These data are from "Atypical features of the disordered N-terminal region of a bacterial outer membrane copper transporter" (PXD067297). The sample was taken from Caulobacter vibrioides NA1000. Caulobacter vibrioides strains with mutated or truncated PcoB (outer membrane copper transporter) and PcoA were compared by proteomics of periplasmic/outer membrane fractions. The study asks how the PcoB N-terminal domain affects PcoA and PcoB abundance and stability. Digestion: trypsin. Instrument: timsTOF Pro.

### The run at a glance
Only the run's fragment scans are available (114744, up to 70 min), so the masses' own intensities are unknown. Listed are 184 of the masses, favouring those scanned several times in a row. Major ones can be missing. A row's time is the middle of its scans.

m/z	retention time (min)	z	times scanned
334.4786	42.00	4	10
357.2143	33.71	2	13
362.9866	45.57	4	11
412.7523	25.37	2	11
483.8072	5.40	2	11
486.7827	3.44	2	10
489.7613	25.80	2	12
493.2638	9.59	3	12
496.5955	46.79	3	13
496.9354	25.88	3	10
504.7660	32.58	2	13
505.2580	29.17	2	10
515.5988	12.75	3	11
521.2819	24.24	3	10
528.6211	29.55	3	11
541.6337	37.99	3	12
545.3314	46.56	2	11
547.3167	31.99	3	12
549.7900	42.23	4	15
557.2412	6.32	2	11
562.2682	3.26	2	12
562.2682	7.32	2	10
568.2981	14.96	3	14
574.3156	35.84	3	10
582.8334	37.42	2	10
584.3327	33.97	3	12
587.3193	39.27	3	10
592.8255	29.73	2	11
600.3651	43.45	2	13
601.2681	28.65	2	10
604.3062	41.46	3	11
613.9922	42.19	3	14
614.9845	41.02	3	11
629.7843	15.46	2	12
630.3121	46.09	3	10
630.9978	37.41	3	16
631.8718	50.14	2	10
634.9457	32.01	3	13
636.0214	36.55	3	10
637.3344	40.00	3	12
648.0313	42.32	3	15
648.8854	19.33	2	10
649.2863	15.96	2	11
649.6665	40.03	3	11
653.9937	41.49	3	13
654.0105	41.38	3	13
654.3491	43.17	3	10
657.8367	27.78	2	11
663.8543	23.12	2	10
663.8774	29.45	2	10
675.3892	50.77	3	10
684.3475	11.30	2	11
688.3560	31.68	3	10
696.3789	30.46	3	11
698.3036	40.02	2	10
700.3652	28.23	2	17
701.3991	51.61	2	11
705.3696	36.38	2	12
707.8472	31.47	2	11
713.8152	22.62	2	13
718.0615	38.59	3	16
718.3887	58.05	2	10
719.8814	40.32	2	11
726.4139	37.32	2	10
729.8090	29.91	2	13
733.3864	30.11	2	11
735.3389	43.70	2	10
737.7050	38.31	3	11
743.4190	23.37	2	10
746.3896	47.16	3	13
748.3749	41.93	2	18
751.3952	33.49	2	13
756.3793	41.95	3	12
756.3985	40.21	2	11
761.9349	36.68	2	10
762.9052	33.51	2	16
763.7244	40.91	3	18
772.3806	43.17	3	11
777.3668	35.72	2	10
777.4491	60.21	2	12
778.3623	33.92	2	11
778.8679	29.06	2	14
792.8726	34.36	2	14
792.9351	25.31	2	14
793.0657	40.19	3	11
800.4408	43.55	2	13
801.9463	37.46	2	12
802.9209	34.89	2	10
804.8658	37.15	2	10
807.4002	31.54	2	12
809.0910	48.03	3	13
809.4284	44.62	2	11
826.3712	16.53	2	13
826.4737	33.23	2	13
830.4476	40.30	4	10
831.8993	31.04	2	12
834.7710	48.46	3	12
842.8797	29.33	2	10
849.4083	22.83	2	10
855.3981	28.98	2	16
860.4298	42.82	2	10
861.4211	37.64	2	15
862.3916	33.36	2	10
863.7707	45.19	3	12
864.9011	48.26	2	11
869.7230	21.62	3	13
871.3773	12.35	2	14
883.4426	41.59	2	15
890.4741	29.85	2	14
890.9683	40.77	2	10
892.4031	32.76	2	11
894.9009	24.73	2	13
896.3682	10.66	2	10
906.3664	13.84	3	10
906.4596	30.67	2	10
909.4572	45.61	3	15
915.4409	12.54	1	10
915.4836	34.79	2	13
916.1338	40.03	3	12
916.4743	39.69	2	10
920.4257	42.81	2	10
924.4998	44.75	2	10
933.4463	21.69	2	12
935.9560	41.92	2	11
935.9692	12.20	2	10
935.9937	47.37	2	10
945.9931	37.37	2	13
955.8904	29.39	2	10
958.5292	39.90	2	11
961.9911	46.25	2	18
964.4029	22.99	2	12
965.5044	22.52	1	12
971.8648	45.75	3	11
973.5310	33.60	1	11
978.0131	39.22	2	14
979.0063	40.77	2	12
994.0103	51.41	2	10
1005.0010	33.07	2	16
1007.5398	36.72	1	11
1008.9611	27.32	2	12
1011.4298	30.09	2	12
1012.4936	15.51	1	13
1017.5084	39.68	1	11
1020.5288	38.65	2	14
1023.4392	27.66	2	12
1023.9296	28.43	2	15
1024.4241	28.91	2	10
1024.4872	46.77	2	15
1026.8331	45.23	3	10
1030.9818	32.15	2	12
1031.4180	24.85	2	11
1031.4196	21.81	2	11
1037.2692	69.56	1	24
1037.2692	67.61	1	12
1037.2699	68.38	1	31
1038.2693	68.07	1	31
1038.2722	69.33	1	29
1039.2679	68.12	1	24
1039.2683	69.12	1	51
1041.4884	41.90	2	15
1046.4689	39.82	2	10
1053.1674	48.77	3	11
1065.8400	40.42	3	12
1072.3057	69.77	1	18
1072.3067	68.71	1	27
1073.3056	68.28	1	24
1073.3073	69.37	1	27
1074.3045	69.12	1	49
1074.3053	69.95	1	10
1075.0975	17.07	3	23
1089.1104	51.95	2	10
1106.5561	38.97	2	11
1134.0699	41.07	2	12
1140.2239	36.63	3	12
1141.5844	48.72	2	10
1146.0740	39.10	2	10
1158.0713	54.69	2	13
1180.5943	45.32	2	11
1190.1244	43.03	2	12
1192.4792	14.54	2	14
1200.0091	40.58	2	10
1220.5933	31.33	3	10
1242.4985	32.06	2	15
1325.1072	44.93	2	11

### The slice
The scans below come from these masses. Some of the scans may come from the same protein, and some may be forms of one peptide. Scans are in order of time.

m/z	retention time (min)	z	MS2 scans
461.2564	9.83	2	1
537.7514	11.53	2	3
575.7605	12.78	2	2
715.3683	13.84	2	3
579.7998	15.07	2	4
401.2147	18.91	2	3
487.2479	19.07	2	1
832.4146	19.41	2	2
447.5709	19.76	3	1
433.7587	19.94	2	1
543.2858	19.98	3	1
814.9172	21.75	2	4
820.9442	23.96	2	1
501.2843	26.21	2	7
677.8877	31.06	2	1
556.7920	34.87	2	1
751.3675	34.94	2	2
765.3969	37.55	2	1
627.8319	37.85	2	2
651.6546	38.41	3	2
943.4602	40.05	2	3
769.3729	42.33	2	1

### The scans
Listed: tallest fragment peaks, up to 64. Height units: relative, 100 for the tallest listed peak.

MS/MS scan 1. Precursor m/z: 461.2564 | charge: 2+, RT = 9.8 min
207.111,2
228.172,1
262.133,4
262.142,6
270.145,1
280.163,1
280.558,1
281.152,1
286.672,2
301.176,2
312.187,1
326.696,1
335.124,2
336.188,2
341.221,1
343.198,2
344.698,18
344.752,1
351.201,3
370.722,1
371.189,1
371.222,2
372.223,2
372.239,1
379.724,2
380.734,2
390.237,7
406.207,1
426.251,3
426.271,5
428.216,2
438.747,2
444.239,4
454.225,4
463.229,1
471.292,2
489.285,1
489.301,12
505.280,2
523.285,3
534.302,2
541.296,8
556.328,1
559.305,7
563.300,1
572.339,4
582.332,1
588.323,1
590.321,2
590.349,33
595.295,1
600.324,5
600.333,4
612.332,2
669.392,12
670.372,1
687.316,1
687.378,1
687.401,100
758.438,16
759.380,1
Best hit: YAPTVKDK
Confidence: 0.99
Fragment annotation: y6 (687.401); y5 (590.349); y7 (758.438); y6-H2O (669.392); y4 (489.301); int(PTVKD) (541.296); y3 (390.237); y2 (262.142); int(PTVK) (426.271); y5-H2O (572.339); y7++ (379.724); int(VKD) (343.198); y4-H2O (471.292); y3-H2O (372.223); a2 (207.111); y5-H2O++ (286.672); y6-NH3 (670.372); int(VK) (228.172); y7-H2O++ (370.722); int(APT) (270.145)

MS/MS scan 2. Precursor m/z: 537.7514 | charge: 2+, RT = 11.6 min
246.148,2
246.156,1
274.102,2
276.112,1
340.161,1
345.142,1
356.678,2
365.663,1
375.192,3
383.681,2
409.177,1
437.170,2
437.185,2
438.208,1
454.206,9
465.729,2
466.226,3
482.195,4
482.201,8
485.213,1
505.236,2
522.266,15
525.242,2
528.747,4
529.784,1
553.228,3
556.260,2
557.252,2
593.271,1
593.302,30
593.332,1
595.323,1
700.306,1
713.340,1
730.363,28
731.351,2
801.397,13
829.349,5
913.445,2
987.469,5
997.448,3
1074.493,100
Best hit: SGEAHAFEAR
Confidence: 0.99
Fragment annotation: p (1074.493); y5 (593.302); y6 (730.363); y4 (522.266); y7 (801.397); a5 (454.206); b5 (482.201); y9 (987.469); b8 (829.349); p-H2O++ (528.747); b6 (553.228); y3 (375.192); y6-H2O++ (356.678); y8++ (465.729); y4-NH3 (505.236); a6 (525.242); b3 (274.102); y6-NH3 (713.340); y2 (246.156); int(HAFE) (485.213); b4 (345.142); b7 (700.306)

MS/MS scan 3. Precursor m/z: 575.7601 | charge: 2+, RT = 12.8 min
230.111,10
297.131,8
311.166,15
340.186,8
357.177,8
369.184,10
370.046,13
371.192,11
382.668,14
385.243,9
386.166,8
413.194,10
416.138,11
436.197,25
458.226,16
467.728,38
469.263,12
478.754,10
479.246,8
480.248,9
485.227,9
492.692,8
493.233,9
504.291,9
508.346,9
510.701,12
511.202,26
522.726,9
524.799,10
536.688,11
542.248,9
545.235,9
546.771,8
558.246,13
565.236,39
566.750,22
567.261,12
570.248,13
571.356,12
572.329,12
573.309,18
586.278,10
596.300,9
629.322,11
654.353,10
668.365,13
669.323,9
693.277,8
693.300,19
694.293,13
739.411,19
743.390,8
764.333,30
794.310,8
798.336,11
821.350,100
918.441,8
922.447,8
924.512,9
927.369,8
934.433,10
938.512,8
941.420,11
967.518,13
Best hit: TDLGAQETC(cam)R
Confidence: 0.99
Fragment annotation: y7 (821.350); y4 (565.236); y8++ (467.728); y6 (764.333); y3 (436.197); p-H2O++ (566.750); y5 (693.300); b5 (458.226); y6++ (382.668); b4-H2O (369.184); b6 (586.278); y8 (934.433); int(GAQE) (386.166); int(DLGA) (357.177)

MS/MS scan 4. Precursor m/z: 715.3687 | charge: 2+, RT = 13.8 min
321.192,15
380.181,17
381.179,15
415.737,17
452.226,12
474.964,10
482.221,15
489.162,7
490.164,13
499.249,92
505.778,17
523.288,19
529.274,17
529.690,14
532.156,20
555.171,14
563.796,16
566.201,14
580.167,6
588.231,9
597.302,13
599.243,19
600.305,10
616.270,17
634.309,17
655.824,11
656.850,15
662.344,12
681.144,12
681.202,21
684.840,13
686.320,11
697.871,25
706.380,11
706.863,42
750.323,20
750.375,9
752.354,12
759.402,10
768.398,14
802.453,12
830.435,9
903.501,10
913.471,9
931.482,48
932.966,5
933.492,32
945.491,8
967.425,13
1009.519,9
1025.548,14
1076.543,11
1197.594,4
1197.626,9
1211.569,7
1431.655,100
Best hit: TTTTTRPATPPANT
Confidence: 0.85
Fragment annotation: y5 (499.249); b9 (931.482); p-NH3++ (706.863); y11++ (563.796); y5-NH3 (482.221); y8 (768.398); y10 (1025.548); b6 (662.344); b7 (759.402); y6 (600.305); b8 (830.435); b9-H2O (913.471); y8-H2O (750.375)

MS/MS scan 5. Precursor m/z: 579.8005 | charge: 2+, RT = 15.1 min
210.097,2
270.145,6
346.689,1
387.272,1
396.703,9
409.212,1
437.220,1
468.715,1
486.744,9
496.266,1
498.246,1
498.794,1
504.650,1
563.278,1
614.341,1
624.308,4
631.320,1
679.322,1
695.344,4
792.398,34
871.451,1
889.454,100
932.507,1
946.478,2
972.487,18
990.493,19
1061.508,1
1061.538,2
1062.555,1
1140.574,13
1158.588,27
Best hit: PATPPANTYAR
Confidence: 0.99
Fragment annotation: y8 (889.454); y7 (792.398); p (1158.588); y9 (990.493); y9-H2O (972.487); y7++ (396.703); y9-H2O++ (486.744); b3 (270.145); y5 (624.308); y6 (695.344); y10 (1061.538); y8-H2O (871.451); b7-H2O (631.320); y3 (409.212)

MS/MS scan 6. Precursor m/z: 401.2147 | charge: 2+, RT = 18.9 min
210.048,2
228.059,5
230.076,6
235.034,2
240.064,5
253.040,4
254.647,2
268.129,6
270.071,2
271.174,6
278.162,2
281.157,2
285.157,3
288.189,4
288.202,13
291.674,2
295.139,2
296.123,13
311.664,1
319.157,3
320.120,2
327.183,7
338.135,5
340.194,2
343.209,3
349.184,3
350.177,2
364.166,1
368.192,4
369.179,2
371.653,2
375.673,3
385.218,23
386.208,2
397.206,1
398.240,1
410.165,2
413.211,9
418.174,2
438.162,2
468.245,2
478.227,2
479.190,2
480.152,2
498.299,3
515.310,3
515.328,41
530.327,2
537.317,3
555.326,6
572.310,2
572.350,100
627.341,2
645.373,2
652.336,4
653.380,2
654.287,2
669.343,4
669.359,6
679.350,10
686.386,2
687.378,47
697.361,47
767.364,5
Best hit: NDGLNIR
Confidence: 0.95
Fragment annotation: y5 (572.350); y6 (687.378); y4 (515.328); y3-NH3 (385.218); y2 (288.202); y2-NH3 (271.174); b2 (230.076); y5-NH3 (555.326); int(GLN) (285.157); y4-NH3 (498.299); b3-NH3 (270.071); y5-NH3++ (278.162); int(GLNI) (398.240)

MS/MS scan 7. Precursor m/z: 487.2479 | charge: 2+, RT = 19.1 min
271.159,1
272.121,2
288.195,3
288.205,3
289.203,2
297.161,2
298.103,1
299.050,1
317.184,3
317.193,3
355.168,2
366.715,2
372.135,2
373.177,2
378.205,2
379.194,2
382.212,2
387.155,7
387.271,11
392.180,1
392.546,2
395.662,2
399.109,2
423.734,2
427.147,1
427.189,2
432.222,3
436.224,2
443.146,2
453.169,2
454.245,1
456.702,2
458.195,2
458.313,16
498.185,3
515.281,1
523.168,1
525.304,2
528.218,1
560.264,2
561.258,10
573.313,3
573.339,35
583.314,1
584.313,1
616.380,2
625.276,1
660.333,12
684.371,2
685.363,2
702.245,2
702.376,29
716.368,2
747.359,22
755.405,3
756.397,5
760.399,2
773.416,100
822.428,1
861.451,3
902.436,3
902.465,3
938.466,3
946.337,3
Best hit: AEAEDAVLR
Confidence: 0.99
Fragment annotation: y7 (773.416); y5 (573.339); y6 (702.376); y4 (458.313); y3 (387.271); int(AEDA) (387.155); y7-NH3 (756.397); b5-H2O (498.185); y2 (288.205); y8 (902.465); y7-H2O (755.405); y6-NH3 (685.363); y7-H2O++ (378.205); y6-H2O (684.371); b3 (272.121)

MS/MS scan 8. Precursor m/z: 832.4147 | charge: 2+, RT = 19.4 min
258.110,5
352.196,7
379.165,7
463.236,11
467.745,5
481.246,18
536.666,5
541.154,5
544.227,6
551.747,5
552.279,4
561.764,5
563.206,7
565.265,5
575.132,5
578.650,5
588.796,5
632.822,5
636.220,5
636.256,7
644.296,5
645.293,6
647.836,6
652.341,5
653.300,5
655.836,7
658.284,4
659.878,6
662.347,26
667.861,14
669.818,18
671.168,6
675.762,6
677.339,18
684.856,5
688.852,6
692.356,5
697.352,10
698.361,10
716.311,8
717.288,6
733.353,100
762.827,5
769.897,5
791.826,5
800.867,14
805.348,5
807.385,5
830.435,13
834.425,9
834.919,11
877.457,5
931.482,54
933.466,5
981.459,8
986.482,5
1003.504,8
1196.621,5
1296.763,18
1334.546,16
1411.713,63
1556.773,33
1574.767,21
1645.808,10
Relative to scan 4, this peptide measures about 234.09 Da heavier. The peaks in common include scan 4's b6, b8 and b9. Shifted by that mass: scan 4's y5 to 733.353 (y7 here).
Best hit: TTTTTRPATPPANTYA
Confidence: 0.90
Fragment annotation: y7 (733.353); b14 (1411.713); b9 (931.482); b15-H2O (1556.773); b6 (662.347); b15 (1574.767); b8 (830.435); b14-H2O++ (697.352); b13++ (655.836); b12 (1196.621)

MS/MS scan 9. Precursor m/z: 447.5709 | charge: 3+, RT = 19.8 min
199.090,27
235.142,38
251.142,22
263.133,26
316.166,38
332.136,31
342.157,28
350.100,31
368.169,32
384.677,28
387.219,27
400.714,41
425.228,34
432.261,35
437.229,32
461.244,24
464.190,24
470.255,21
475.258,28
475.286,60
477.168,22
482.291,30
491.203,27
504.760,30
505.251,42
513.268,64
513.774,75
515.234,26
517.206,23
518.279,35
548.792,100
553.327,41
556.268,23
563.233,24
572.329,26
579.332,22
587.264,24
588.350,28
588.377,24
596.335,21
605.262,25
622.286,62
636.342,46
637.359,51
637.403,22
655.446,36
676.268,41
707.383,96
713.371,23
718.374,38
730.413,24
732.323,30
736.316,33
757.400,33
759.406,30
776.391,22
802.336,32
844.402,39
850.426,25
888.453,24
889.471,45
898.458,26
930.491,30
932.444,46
Best hit: MLAHNGEINTIK
Confidence: 0.90
Fragment annotation: y10++ (548.792); y9++ 13C (513.774); y9++ (513.268); y4 (475.286); b3 (316.166); b7-NH3 (736.316); y7-NH3 (757.400); b7-H2O++ (368.169); y9-NH3++ (504.760); y5 (588.377); y11-H2O++ (596.335)

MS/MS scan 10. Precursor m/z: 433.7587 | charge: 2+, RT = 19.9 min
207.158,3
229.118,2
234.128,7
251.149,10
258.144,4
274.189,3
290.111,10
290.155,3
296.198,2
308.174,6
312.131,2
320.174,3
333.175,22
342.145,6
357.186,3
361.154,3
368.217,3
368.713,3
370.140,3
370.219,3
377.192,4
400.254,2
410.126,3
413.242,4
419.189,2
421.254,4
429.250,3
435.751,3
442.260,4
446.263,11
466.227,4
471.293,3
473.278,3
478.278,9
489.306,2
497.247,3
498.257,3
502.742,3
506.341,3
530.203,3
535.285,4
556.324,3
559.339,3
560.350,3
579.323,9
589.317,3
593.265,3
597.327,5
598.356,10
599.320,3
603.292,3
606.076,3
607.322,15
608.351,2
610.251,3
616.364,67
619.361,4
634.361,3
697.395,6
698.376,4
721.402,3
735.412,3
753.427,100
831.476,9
Best hit: IHGLLGEK
Confidence: 0.99
Fragment annotation: y7 (753.427); y6 (616.364); y3 (333.175); y4 (446.263); b2 (251.149); y6-H2O (598.356); b3 (308.174); y2-H2O (258.144); b4 (421.254); y7-H2O++ (368.217); y5 (559.339); b3-H2O (290.155); y7-H2O (735.412)

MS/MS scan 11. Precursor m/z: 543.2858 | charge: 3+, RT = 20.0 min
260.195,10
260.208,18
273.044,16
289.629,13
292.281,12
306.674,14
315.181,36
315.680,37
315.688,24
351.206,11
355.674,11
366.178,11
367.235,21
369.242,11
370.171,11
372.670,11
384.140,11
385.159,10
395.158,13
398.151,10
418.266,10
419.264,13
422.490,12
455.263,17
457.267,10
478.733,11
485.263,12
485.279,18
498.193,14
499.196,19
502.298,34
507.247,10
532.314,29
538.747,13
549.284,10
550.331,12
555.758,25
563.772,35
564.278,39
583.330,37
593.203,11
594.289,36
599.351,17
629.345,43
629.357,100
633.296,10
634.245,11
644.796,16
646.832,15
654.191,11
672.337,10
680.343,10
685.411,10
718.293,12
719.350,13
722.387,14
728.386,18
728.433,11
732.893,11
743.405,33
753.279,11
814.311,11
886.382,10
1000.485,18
Best hit: YKPLPNGDNPNSAIK
Confidence: 0.99
Fragment annotation: y6 (629.357); y11++ 13C (564.278); y6++ (315.181); int(PLPNGD) (594.289); y11++ (563.772); b4 (502.298); y7 (743.405); y5 (532.314); b4-NH3 (485.279); b5 (599.351); y6-NH3++ (306.674); int(PNGDN) (498.193); y14++ (732.893); int(PNSA) (370.171); y2 (260.195); y4 (418.266)

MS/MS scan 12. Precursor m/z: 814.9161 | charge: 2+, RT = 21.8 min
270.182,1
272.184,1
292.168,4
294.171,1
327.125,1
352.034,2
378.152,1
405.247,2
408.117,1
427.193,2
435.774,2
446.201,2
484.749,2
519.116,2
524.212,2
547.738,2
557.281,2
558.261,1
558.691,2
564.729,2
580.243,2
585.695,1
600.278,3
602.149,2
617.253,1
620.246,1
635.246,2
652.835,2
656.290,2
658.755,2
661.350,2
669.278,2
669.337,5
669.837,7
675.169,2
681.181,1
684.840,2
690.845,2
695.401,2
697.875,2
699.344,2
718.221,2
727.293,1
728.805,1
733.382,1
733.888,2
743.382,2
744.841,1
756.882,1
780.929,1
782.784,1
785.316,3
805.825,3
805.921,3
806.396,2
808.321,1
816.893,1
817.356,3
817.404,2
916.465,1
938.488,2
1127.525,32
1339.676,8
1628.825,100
Best hit: unassigned

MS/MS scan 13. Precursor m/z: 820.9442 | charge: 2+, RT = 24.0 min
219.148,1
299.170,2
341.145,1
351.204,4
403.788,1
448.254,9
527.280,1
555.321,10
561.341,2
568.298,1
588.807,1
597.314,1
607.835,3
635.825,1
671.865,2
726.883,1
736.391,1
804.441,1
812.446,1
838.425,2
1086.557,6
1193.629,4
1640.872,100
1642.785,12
Best hit: VAQGAKPGEGGQLPGFK
Confidence: 0.90
Fragment annotation: p (1640.872); b6 (555.321); y4 (448.254); y11 (1086.557); y3 (351.204); b13 (1193.629); y12++ (607.835); y5 (561.341); b3 (299.170); b9 (838.425); y14++ (671.865); int(PGEG) (341.145); y15-H2O++ (726.883); b13-NH3++ (588.807); b13++ (597.314)

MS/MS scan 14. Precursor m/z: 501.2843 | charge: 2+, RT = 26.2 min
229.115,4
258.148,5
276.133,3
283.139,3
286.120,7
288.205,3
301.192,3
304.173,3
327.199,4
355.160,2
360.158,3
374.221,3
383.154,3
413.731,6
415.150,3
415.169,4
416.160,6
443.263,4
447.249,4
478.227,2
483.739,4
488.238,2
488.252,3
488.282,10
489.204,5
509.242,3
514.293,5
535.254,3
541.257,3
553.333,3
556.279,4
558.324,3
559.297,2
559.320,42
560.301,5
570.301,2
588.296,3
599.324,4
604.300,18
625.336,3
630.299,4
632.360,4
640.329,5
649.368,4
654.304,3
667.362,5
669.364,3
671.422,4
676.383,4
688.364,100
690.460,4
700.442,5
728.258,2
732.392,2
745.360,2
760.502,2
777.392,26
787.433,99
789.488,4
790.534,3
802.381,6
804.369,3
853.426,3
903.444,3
Best hit: TIVEAEALR
Confidence: 0.99
Fragment annotation: y6 (688.364); y7 (787.433); y5 (559.320); y4 (488.282); b5 (514.293); y2 (288.205)

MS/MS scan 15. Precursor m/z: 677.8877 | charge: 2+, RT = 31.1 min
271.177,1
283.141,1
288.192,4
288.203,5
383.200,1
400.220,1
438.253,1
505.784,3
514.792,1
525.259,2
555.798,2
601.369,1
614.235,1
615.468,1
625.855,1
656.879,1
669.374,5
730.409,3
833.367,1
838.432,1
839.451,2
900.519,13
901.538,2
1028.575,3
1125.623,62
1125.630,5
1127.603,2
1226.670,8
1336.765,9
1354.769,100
Best hit: KTPQGLEIAELR
Confidence: 0.70
Competing matches: KTPQGLELAELR, 0.30
Fragment annotation (first sequence): p (1354.769); y10 (1125.623); y8 (900.519); y11 (1226.670); y2 (288.203); p-NH3++ (669.374); y6 (730.409); y9-H2O++ (505.784); y9 (1028.575); y5 (601.369); y2-NH3 (271.177); int(PQG) (283.141); y3-NH3 (400.220); y9++ (514.792)

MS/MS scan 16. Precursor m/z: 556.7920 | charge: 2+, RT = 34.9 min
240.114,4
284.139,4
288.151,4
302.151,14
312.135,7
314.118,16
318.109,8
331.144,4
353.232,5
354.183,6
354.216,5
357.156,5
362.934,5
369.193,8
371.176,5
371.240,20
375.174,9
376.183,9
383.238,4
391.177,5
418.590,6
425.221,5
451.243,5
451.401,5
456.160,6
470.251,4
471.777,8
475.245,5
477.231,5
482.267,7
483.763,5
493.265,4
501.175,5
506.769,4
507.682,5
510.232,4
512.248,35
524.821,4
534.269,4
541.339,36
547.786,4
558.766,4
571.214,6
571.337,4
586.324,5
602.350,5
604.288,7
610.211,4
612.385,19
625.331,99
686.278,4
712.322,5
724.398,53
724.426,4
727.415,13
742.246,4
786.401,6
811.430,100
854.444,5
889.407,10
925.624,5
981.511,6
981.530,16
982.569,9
Best hit: MGISVISSYR
Confidence: 0.99
Fragment annotation: y7 (811.430); y5 (625.331); y6 (724.398); y4 (512.248); y9 (981.530); b3 (302.151); y9-H2O++ (482.267); y6-NH3++ (354.183); b4-H2O (371.176); y3 (425.221); b5-H2O (470.251); p-H2O++ (547.786); b3-H2O (284.139)

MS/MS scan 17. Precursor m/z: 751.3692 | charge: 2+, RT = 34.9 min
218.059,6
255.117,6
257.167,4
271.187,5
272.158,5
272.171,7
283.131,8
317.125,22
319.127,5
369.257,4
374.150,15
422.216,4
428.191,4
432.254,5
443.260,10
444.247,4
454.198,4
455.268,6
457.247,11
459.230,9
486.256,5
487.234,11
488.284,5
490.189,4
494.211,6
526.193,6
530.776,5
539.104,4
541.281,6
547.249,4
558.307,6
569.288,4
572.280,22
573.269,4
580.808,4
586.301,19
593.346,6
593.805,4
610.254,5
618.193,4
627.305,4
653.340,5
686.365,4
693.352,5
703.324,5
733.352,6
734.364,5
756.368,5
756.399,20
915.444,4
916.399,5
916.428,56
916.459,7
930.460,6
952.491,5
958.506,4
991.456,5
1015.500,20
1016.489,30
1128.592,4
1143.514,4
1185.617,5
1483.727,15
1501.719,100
Best hit: C(cam)GVGLVC(cam)AIDGQPR
Confidence: 0.99
Fragment annotation: p (1501.719); y8 (916.428); y5 (572.280); b3 (317.125); y9 (1015.500); y7 (756.399); b6 (586.301); b4 (374.150); y4 (457.247); b5 (487.234); y2 (272.171); b9 (930.460); b2 (218.059); a6 (558.307); y11 (1185.617); y10 (1128.592)

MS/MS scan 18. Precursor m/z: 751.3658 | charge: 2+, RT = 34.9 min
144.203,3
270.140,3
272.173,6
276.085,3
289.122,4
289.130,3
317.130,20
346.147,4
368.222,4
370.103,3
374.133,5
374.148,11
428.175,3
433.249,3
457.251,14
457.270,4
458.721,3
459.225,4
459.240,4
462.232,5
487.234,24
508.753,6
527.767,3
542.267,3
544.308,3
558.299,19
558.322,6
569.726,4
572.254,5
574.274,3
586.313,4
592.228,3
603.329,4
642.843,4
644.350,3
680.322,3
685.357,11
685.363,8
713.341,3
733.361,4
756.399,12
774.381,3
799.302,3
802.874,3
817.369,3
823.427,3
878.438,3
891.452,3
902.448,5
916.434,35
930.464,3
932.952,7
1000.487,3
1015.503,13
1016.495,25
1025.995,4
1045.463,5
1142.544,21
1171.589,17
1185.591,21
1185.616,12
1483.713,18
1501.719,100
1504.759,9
The same precursor as scan 17 and at about the same time. Recurring here: scan 17's b6, b9, y2, y4, y7, y8, y9 and y11.
Best hit: C(cam)GVGLVC(cam)AIDGQPR
Confidence: 0.99
Fragment annotation: y8 (916.434); b5 (487.234); b3 (317.130); y4 (457.251); y9 (1015.503); y7 (756.399); y11 (1185.616); b4 (374.148); y6 (685.363); y2 (272.173); b10 (1045.463); b6 (586.313); y12++ (642.843); a5 (459.240); y8++ (458.721); a3 (289.130); b8 (817.369); b9 (930.464)

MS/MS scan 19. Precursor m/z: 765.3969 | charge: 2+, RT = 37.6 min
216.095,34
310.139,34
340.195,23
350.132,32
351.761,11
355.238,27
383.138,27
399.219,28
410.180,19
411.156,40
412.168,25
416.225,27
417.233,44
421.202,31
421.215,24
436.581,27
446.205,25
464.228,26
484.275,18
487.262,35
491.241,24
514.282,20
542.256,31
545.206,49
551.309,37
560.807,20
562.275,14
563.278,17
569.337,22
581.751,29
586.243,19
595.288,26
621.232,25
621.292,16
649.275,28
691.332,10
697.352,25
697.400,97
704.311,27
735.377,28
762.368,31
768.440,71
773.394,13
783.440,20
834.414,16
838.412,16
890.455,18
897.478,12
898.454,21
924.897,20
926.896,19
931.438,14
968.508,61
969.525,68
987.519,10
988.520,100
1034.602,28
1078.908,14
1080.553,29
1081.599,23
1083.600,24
Best hit: YADVLAEAPIAPGSR
Confidence: 0.99
Fragment annotation: y7 (697.400); y8 (768.440); y10 (968.508); y5 (487.262); b3 (350.132); b7 (762.368); y4 (416.225); y7-H2O++ (340.195); y11 (1081.599); y9 (897.478)

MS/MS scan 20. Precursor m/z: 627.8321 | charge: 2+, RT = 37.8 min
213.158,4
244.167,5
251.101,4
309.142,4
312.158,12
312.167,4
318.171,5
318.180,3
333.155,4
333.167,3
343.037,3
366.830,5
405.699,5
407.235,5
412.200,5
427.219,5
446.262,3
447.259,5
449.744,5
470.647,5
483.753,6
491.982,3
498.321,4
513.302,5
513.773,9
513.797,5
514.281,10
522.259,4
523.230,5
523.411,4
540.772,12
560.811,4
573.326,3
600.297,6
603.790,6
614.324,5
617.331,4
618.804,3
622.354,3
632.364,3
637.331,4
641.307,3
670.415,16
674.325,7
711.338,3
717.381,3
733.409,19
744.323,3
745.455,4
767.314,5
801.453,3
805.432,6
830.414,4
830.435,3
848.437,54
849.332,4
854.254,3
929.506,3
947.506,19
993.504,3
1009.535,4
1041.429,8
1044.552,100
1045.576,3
Best hit: (pyro)-QVPVDTSVIGEK
Confidence: 0.99
Fragment annotation: y10 (1044.552); y8 (848.437); y9 (947.506); y7 (733.409); int(PVD) (312.158); y10-H2O++ (513.773); b4 (407.235); b5 (522.259); int(VI) (213.158); y4 (446.262); y6 (632.364); y8-H2O (830.435); y9-H2O (929.506)

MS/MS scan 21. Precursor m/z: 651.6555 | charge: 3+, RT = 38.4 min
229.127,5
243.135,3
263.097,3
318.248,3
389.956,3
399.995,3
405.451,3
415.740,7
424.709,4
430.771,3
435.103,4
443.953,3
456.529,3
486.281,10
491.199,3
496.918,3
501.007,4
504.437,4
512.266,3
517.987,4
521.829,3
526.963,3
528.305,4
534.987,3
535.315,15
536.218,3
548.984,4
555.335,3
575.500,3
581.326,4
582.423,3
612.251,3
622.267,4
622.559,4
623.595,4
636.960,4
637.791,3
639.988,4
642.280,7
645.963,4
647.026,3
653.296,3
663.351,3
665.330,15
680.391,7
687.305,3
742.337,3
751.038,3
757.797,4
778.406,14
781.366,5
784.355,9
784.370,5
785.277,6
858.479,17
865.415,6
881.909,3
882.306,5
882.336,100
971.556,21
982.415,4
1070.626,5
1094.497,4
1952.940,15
Best hit: VHAQNISDFYIC(cam)SLSAK
Confidence: 0.90
Fragment annotation: y6 (665.330); y7 (778.406); b8 (865.415); b6 (663.351)

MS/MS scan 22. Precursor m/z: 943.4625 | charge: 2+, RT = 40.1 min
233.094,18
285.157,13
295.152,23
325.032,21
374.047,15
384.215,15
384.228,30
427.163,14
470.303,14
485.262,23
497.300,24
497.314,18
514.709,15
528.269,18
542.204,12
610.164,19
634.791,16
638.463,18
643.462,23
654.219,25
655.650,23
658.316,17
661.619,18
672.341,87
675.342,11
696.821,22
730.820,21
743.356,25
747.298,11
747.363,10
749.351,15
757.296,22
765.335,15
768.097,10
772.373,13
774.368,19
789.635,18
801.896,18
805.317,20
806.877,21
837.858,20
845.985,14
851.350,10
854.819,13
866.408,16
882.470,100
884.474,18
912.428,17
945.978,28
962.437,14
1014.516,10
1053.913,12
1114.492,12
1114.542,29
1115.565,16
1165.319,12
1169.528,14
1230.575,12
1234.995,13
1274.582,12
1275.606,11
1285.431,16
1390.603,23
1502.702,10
Best hit: NVAVIDC(cam)TMPLPAEEAR
Confidence: 0.90
Fragment annotation: y8 (882.470); y6 (672.341); b4 (384.228); y10 (1114.542); b5 (497.314); b3 (285.157); b7 (772.373); y11 (1274.582); y13 (1502.702)

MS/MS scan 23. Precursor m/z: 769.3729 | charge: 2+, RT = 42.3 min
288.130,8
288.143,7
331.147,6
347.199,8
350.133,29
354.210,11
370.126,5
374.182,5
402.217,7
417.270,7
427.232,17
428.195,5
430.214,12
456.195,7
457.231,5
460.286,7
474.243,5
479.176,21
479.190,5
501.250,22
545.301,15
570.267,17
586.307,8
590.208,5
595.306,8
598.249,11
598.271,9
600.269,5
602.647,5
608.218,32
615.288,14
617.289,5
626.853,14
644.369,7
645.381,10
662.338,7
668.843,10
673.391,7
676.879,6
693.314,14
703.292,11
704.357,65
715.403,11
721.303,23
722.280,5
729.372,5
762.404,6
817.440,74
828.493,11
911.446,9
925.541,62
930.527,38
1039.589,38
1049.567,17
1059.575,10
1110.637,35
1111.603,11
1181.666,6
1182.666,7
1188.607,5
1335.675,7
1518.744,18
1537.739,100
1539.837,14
Best hit: YGEEEIIDELATR
Confidence: 0.99
Fragment annotation: p (1537.739); y7 (817.440); y6 (704.357); y8 (930.527); b5 (608.218); b3 (350.133); b6 (721.303); b4 (479.176); b6-H2O (703.292); y9 (1059.575); y3 (347.199); y4 (460.286); y10 (1188.607); b5-H2O (590.208)

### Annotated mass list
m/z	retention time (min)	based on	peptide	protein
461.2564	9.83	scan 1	YAPTVKDK	dipM
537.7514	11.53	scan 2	SGEAHAFEAR	gltB
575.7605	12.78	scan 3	TDLGAQETC(cam)R	gltB
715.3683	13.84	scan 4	TTTTTRPATPPANT	dipM
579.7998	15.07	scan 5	PATPPANTYAR	dipM
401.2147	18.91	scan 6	NDGLNIR	dipM
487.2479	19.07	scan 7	AEAEDAVLR	gltB
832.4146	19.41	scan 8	TTTTTRPATPPANTYA	dipM
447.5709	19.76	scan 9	MLAHNGEINTIK	gltB
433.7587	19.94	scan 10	IHGLLGEK	gltB
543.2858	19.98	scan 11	YKPLPNGDNPNSAIK	gltB
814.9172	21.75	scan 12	unlabelled	-
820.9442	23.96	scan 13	VAQGAKPGEGGQLPGFK	gltB
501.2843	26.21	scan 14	TIVEAEALR	gltB
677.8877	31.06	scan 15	KTPQGLEIAELR (I or L uncertain)	CusF-family protein (A0A0H3C8Y5)
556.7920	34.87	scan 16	MGISVISSYR	gltB
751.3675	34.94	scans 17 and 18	C(cam)GVGLVC(cam)AIDGQPR	gltB
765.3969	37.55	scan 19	YADVLAEAPIAPGSR	CusF-family protein (A0A0H3C8Y5)
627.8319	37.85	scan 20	(pyro)-QVPVDTSVIGEK	gltB
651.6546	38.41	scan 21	VHAQNISDFYIC(cam)SLSAK	gltB
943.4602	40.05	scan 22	NVAVIDC(cam)TMPLPAEEAR	gltB
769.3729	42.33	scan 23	YGEEEIIDELATR	gltB

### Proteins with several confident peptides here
- Scans 1, 4, 5, 6 and 8: 5 peptides of Cell division protein DipM (dipM, A0A0H3C9Q9). These scans cover residues 401-417, 503-509 and 590-597 of its 609 residues.
- Scans 2, 3, 7, 9, 10, 11, 13, 14, 16, 17, 18, 20, 21, 22 and 23: 14 peptides of Glutamate synthase [NADPH] large chain (gltB, A0A0H3CDU5). These scans cover residues 30-43, 110-128, 138-149, 188-204, 256-267, 428-440, 582-606, 620-628, 740-749, 813-822, 923-937 and 961-977 of its 1508 residues.
- Scans 15 and 19: 2 peptides of CusF-family protein (CCNA_02096, A0A0H3C8Y5). These scans cover residues 80-94 and 101-112 of its 122 residues.